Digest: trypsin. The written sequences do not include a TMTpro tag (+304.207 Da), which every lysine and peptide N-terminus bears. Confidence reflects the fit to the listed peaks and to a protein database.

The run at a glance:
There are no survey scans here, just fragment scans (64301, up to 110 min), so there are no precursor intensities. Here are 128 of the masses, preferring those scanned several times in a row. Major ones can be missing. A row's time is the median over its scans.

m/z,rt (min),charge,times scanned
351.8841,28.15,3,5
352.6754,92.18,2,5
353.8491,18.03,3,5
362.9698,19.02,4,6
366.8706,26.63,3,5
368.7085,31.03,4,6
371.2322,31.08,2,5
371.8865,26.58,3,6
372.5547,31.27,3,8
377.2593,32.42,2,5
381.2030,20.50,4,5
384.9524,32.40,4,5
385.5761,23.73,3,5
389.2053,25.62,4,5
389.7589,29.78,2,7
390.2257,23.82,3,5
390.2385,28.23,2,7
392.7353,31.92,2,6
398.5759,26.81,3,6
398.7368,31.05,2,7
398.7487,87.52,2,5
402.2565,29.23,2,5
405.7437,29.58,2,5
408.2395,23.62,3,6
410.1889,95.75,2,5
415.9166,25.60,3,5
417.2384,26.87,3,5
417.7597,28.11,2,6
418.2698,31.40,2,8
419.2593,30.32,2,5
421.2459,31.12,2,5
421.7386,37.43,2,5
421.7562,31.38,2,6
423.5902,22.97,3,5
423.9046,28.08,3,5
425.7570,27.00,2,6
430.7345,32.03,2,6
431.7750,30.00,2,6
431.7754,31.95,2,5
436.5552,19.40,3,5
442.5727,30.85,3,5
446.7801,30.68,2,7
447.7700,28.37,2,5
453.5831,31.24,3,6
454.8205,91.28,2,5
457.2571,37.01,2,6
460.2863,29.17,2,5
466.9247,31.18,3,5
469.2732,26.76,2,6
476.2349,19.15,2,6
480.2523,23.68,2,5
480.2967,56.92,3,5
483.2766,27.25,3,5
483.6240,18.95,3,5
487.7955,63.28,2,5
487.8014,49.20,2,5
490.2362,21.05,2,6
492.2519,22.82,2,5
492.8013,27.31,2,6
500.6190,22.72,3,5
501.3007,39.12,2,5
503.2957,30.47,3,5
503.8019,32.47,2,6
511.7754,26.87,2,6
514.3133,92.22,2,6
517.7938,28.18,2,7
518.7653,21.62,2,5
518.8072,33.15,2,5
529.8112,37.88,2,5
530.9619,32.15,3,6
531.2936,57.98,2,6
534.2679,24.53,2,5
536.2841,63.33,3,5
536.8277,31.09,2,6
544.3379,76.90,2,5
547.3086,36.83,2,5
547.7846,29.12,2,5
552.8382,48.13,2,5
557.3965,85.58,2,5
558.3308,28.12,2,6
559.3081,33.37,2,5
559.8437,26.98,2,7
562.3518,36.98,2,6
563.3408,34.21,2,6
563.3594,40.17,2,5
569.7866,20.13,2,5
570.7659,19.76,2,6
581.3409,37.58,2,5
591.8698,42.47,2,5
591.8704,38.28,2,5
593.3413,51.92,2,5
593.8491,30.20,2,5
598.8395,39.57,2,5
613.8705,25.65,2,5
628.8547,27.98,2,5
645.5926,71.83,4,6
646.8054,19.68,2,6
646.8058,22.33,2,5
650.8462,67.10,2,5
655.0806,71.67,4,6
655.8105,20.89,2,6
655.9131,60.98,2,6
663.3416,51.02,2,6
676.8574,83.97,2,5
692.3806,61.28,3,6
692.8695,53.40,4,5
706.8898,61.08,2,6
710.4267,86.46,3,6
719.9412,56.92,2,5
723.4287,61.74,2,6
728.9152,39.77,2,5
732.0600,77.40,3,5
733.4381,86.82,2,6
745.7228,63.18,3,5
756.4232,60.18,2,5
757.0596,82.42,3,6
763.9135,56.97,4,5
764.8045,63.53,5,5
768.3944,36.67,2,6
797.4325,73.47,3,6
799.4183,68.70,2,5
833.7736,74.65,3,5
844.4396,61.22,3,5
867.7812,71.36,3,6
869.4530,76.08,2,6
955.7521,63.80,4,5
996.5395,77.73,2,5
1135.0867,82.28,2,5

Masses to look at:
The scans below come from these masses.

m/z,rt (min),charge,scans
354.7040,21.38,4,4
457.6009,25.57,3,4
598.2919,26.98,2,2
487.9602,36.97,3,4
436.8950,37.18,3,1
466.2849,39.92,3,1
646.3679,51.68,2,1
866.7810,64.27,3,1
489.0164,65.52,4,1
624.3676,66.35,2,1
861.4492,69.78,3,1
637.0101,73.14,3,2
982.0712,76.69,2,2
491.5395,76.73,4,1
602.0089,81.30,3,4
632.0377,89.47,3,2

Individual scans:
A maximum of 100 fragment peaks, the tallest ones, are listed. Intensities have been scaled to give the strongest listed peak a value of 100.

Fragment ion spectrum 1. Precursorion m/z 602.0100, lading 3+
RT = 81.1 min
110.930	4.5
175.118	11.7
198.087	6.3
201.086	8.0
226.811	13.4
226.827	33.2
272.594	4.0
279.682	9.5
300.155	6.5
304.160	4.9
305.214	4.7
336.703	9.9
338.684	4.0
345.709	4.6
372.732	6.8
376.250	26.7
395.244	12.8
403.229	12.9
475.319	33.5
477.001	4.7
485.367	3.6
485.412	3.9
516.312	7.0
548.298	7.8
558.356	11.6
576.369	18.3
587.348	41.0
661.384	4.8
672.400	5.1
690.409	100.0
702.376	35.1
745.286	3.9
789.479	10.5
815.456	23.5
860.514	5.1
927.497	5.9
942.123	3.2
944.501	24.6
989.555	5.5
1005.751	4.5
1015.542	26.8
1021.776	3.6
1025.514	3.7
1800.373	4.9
Ion assignments: y1 +R (175.118) | y2 +E (304.160) | y3 +V (403.229) | y4 +L (516.312) | y5 +A (587.348) | y6 +N[+0.9840] (702.376) | y7 +L (815.456) | y8 +E (944.501) | y9 +A (1015.542) | b1 +A (376.250) | b2 +V (475.319) | b3 +T (576.369) | b4 +N (690.409) | b5 +V (789.479) | b6 +A (860.514) | b7 +E (989.555) | b3-H2O (558.356) | b4-H2O (672.400) | internal-AE (201.086) | internal-VAE (300.155) | tag ion (305.214)
Plausible peptides:
* AVTNVAELN[+0.9840]ALVER 99%

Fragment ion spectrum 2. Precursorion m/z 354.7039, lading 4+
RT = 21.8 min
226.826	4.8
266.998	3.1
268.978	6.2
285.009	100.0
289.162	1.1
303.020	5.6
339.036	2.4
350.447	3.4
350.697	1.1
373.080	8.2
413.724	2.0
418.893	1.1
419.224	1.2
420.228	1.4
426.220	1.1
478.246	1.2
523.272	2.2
Ion assignments: y2 +NR (289.162) | y3 +H (426.220) | y4 +P (523.272) | y6++ +FR (413.724) | y7++ +E (478.246) | parent-NH3++++ (350.447) | parent-NH3++++ 13C (350.697)
Plausible peptides:
* REFRPHNR 90%

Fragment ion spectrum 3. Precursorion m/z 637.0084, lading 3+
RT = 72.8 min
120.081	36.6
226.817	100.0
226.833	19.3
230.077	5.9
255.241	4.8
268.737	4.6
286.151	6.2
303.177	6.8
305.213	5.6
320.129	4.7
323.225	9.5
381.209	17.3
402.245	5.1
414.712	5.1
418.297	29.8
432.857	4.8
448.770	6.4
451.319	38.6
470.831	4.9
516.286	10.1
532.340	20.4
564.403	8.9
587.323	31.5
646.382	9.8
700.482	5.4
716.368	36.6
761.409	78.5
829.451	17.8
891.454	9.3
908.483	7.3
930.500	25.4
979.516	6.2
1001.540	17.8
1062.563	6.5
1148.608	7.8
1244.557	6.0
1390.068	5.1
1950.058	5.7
Ion assignments: y2 +QR (303.177) | y3 +V (402.245) | y4 +N (516.286) | y5 +A (587.323) | y6 +E (716.368) | y7 +L (829.451) | y8 +T (930.500) | y9 +A (1001.540) | y10 +F (1148.608) | b1 +I (418.297) | b2 +N (532.340) | b3 +N (646.382) | b4 +D (761.409) | b5 +F (908.483) | b6 +A (979.516) | y2-NH3 (286.151) | b5-NH3 (891.454) | internal-ND (230.077) | imm F (120.081) | tag ion (305.213)
Plausible peptides:
* INNDFATLEANVQR 99%

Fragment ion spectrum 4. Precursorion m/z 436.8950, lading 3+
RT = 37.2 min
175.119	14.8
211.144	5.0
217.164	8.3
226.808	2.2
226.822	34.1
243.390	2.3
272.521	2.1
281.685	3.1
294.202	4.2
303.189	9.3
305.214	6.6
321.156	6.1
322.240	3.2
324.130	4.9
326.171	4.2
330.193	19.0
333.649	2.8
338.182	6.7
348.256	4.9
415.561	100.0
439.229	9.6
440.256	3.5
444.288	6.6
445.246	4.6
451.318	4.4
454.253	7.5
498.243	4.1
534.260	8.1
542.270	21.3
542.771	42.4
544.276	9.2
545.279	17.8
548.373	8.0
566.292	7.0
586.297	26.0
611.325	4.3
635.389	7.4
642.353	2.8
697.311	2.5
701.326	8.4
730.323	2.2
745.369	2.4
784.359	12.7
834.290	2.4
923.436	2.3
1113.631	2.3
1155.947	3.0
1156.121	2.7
Ion assignments: y1 +R (175.119) | y2 +Y (338.182) | y3 +T (439.229) | y4 +F (586.297) | y5 +D (701.326) | y2-NH3 (321.156) | y6-CH4SO (784.359) | parent-CH4SO+++ (415.561) | tag ion (305.214)
Plausible peptides:
* RM[+15.9949]DFTYR 90%

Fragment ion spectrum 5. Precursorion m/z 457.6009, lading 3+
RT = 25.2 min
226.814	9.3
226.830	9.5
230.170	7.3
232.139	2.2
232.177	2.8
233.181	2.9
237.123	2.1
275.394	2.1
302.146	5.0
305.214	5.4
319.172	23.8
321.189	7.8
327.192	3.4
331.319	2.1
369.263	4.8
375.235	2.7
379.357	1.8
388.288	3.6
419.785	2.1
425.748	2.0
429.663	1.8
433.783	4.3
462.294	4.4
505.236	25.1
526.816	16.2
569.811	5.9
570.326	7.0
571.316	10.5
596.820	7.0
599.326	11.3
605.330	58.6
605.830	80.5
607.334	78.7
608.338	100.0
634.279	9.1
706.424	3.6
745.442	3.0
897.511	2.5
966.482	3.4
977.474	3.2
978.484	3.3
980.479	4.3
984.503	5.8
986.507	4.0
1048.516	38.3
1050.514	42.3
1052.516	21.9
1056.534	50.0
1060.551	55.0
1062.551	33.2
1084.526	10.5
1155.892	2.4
Ion assignments: y2 +GR (232.139) | y3 +S (319.172) | y5 +GE (505.236) | y6 +E (634.279) | b1++ +K (369.263) | b2++ +E (433.783) | b3++ +G (462.294) | b4++ +E (526.816) | b5++ +S (570.326) | y3-NH3 (302.146) | tag ion (305.214)
Plausible peptides:
* KEGESGR 90%

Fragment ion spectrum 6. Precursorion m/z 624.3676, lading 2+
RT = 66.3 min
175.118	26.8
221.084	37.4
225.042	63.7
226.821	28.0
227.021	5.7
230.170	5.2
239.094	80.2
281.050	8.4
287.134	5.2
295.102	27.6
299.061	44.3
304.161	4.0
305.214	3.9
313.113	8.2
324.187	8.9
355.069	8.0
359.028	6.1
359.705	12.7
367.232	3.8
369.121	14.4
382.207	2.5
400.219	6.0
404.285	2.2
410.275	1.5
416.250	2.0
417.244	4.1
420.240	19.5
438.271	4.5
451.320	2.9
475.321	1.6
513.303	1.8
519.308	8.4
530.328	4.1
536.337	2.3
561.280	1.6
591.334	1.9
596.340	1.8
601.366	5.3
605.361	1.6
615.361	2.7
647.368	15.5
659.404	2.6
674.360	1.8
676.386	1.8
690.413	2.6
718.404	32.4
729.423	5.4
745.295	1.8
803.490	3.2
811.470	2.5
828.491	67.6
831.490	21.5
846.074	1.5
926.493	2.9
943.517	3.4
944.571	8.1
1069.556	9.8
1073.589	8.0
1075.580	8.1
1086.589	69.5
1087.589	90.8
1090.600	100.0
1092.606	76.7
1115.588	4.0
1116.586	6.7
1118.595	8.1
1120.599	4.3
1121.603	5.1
Ion assignments: y1 +R (175.118) | y2 +Q[+0.9840] (304.161) | y3 +L (417.244) | y4 +L (530.328) | y5 +A (601.366) | y6 +Q (729.423) | y7 +V (828.491) | b1 +D (420.240) | b2 +V (519.308) | b3 +Q (647.368) | b4 +A (718.404) | b5 +L (831.490) | b6 +L (944.571) | y2-NH3 (287.134) | y3-NH3 (400.219) | y4-NH3 (513.303) | y7-NH3 (811.470) | a4 (690.413) | a5 (803.490) | parent-H2O++ (615.361) | tag ion (305.214)
Plausible peptides:
* DVQALLQ[+0.9840]R 99%

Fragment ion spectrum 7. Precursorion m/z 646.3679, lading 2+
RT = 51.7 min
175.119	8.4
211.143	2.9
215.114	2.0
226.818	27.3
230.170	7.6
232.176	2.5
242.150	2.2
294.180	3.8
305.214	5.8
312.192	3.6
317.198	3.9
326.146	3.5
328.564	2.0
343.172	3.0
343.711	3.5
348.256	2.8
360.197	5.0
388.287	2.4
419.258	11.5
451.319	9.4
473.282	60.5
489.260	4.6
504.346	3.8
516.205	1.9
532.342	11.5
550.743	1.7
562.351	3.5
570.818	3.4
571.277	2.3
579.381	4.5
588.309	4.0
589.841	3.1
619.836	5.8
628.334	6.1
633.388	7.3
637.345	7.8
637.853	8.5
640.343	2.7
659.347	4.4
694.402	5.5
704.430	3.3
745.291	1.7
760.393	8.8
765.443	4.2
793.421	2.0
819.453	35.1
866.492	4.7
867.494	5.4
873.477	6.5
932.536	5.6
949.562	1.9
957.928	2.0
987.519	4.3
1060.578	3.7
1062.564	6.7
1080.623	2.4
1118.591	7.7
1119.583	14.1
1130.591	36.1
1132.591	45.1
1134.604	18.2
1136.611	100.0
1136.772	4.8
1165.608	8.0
Ion assignments: y1 +R (175.119) | y3 +QG (360.197) | y4 +L (473.282) | y5 +D (588.309) | y6 +A (659.347) | y7 +T (760.393) | y8 +I (873.477) | b1 +N (419.258) | b2 +I (532.342) | b3 +T (633.388) | b4 +A (704.430) | b5 +D (819.453) | b6 +L (932.536) | y2-NH3 (215.114) | y3-NH3 (343.172) | y5-NH3 (571.277) | a2 (504.346) | parent-NH3++ (637.853) | tag ion (305.214)
Plausible peptides:
* NITADLQGR 99%

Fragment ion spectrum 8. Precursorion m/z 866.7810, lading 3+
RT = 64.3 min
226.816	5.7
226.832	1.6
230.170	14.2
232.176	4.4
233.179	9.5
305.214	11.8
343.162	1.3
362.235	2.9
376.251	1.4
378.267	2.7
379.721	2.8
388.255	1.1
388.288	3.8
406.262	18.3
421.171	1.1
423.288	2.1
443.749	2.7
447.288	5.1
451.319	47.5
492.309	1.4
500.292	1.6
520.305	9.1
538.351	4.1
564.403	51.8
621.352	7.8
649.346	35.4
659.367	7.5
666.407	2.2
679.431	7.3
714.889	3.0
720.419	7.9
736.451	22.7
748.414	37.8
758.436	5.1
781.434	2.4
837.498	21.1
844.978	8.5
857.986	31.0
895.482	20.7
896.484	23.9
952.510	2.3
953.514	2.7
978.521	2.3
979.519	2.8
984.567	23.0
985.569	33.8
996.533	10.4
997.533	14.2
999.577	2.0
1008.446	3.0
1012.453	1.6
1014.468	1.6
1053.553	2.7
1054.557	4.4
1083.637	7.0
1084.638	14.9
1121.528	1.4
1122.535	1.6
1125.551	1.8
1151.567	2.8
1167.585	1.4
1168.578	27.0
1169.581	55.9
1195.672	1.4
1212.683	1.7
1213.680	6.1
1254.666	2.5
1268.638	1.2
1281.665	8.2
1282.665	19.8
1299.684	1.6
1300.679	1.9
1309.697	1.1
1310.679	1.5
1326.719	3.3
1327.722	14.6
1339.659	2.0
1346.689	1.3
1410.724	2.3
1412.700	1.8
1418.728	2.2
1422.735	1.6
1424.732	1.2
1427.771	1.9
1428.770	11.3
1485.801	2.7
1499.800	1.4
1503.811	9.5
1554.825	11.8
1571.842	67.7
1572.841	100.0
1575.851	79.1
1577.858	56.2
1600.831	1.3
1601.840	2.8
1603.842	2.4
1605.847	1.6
Ion assignments: y1 +K (451.319) | y2 +S (538.351) | y3 +Q (666.407) | y4 +D (781.434) | y5 +N (895.482) | b1 +A (376.251) | b2 +A (447.288) | b4 +PD (659.367) | b5 +V (758.436) | b7 +QL (999.577) | tag ion (305.214)
Plausible peptides:
* AAPDVQLLM[+15.9949]NDSQNDQSK 90%
Likely co-fragmented peptide: TNEVFTGDIK, 2+, precursor 866.49. Ions: b2 (520.305) | y2 (564.403) | b3 (649.346) | y3 (679.431) | y4 (736.451) | b4 (748.414) | y5 (837.498) | y6 (984.567) | b6 (996.533) | b7 (1053.553) | y7 (1083.637) | b8 (1168.578) | y8 (1212.683) | b9 (1281.665) | y9 (1326.719)

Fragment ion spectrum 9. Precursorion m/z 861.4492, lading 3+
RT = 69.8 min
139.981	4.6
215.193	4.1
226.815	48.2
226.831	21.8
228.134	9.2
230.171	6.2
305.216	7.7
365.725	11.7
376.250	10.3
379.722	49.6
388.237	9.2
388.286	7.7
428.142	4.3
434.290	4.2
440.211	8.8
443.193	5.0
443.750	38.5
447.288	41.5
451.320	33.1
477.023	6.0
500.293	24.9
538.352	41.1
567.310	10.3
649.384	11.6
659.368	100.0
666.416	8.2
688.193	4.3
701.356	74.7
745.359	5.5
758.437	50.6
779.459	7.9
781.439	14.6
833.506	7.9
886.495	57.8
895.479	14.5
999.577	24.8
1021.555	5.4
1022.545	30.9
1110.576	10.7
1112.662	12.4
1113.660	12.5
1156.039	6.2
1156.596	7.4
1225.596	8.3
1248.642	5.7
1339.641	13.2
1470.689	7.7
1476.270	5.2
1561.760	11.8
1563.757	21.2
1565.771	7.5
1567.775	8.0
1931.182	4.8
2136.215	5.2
Against scan 8, this peptide measures about 16.00 Da lighter. Recurring here: scan 8's b4, b5, b7, y1, y2, y3, y4 and y5.
Ion assignments: y1 +K (451.320) | y2 +S (538.352) | y3 +Q (666.416) | y4 +D (781.439) | y5 +N (895.479) | y7 +SQ (1110.576) | y8 +D (1225.596) | y9 +N (1339.641) | y10 +M (1470.689) | b1 +A (376.250) | b2 +A (447.288) | b4 +PD (659.368) | b5 +V (758.437) | b6 +Q (886.495) | b7 +L (999.577) | b8 +L (1112.662) | y1-NH3 (434.290) | y3-NH3 (649.384) | internal-VQ (228.134) | internal-PDVQ (440.211) | tag ion (305.216) | b8 13C (1113.660)
Plausible peptides:
* AAPDVQLLMNDSQNDQSK 99%

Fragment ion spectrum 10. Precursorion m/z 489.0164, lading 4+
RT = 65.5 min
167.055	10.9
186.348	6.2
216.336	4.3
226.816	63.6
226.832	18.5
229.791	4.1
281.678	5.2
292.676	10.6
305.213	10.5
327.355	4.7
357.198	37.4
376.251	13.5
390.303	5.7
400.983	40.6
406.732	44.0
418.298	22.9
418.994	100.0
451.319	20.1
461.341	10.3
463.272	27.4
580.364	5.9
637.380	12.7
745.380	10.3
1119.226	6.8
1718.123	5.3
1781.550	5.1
Ion assignments: y1 +K (451.319) | y2 +E (580.364) | y3 +G (637.380) | b1 +A (376.251) | b3++ +AH (292.676) | b4++ +E (357.198) | b5++ +V (406.732) | b6++ +L (463.272) | y2-H2O++ (281.678) | tag ion (305.213)
Plausible peptides:
* AAHEVLMEMGEK 99%

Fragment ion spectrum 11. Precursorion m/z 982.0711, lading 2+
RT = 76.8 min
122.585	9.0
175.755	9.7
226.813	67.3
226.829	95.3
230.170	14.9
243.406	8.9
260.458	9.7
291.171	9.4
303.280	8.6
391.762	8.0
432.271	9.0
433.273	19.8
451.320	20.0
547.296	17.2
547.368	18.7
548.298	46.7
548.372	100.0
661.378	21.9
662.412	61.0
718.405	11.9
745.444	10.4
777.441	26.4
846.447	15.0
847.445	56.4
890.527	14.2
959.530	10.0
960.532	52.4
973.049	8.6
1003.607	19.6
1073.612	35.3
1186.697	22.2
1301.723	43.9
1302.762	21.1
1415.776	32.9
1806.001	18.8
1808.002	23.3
Ion assignments: y1 +K (451.320) | y2 +P (548.372) | y3 +N (662.412) | y4 +D (777.441) | y5 +I (890.527) | y6 +L (1003.607) | y9 +GEI (1302.762) | b1 +Q (433.273) | b2 +D (548.298) | b3 +I (661.378) | b4 +G (718.405) | b5 +E (847.445) | b6 +I (960.532) | b7 +L (1073.612) | b8 +I (1186.697) | b9 +D (1301.723) | b10 +N (1415.776)
Plausible peptides:
* QDIGEILIDNPK 99%

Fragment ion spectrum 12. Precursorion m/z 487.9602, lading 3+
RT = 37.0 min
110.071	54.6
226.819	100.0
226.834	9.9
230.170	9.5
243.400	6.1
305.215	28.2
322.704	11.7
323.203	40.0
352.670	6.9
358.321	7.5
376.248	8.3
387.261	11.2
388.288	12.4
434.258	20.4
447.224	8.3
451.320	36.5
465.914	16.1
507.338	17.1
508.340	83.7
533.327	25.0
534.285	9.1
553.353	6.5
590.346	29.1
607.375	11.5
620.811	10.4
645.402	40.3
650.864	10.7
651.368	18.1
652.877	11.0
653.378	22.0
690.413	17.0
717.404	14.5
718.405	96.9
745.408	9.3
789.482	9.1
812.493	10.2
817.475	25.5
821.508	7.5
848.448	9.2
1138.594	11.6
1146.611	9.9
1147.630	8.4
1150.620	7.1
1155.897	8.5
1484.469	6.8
Ion assignments: y1 +K (451.320) | y2 +G (508.340) | y3 +H (645.402) | y3++ (323.203) | b1 +E (434.258) | b2 +V (533.327) | b3 +G (590.346) | b4 +Q (718.405) | b5 +V (817.475) | a4 (690.413) | a5 (789.482) | imm H (110.071) | tag ion (305.215)
Plausible peptides:
* EVGQVHGK 99%

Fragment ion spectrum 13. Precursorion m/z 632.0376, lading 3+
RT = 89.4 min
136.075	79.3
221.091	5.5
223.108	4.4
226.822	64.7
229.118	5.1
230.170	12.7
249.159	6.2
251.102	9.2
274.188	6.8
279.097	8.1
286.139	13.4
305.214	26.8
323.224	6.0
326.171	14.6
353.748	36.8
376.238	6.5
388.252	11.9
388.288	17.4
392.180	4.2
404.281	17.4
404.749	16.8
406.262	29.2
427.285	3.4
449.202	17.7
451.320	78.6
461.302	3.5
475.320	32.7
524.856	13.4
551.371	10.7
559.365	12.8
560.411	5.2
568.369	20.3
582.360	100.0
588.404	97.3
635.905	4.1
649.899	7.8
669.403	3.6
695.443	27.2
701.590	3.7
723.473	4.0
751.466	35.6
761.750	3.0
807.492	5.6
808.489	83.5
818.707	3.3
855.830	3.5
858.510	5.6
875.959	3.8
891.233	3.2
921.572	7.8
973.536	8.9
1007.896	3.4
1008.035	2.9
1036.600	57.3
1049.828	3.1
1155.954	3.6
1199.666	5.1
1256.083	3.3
Ion assignments: y1 +K (451.320) | y2 +M (582.360) | y3 +L (695.443) | y4 +Y (858.510) | y5 +D (973.536) | b1 +V (404.281) | b2 +A (475.320) | b3 +L (588.404) | b4 +Y (751.466) | b5 +G (808.489) | b6 +I (921.572) | b7 +D (1036.600) | b8 +Y (1199.666) | a3 (560.411) | a4 (723.473) | internal-YG (221.091) | internal-ID (229.118) | internal-DY-CO (251.102) | internal-DY (279.097) | internal-GID (286.139) | internal-IDY (392.180) | internal-YGID (449.202) | imm Y (136.075) | tag ion (305.214)
Plausible peptides:
* VALYGIDYLMK 99%

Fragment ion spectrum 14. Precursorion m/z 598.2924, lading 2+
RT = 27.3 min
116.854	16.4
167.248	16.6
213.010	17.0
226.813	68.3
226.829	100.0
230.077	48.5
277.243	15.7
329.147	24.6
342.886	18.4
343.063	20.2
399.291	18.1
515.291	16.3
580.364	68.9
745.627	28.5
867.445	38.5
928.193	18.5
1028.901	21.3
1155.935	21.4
Ion assignments: no assignments
Plausible peptides: unknown

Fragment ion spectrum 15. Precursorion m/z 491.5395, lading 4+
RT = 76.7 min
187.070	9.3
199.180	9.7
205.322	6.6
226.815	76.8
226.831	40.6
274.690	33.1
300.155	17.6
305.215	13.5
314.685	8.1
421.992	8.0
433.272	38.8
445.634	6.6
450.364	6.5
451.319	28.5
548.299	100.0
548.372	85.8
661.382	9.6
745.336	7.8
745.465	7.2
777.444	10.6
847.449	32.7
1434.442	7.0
Same neutral mass as scan 11, at another charge and at about the same time. The peaks in common include that scan's b1, b2, b3, b5, y1, y2 and y4.
Ion assignments: y1 +K (451.319) | y2 +P (548.372) | y2++ (274.690) | y4 +DN (777.444) | b1 +Q (433.272) | b2 +D (548.299) | b3 +I (661.382) | b5 +GE (847.449) | internal-GE (187.070) | internal-IGE (300.155) | tag ion (305.215)
Plausible peptides:
* QDIGEILIDNPK 99%

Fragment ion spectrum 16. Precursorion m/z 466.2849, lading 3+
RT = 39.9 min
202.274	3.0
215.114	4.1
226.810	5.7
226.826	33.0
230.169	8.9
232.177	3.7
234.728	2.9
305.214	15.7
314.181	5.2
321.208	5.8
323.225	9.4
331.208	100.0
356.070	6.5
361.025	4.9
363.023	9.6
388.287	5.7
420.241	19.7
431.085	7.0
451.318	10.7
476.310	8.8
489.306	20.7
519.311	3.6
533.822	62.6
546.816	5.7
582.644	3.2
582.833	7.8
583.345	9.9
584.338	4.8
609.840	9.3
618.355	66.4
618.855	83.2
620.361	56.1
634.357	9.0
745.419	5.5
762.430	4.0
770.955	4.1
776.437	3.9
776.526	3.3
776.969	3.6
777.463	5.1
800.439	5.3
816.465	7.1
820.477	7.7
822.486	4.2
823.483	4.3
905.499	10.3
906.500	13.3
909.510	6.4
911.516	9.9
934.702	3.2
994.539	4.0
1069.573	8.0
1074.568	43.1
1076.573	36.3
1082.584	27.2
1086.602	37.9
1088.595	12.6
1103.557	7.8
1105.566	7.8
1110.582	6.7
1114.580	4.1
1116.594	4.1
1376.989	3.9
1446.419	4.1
Ion assignments: y3 +VGR (331.208) | y6++ +VKD (489.306) | b1 +D (420.241) | b2 +V (519.311) | b3++ +K (476.310) | b4++ +D (533.822) | y2-NH3 (215.114) | y3-NH3 (314.181) | tag ion (305.214)
Plausible peptides:
* DVKDVGR 70%

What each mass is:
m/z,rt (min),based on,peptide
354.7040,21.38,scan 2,REFRPHNR
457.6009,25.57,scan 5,KEGESGR
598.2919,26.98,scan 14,not assigned
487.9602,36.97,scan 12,EVGQVHGK
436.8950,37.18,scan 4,RM[+15.9949]DFTYR
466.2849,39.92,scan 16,DVKDVGR (uncertain)
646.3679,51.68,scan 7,NITADLQGR
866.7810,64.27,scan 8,AAPDVQLLM[+15.9949]NDSQNDQSK
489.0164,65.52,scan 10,AAHEVLMEMGEK
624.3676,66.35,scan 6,DVQALLQ[+0.9840]R
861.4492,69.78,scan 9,AAPDVQLLMNDSQNDQSK
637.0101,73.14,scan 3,INNDFATLEANVQR
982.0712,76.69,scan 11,QDIGEILIDNPK
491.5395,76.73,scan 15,QDIGEILIDNPK
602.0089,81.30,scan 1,AVTNVAELN[+0.9840]ALVER
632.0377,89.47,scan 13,VALYGIDYLMK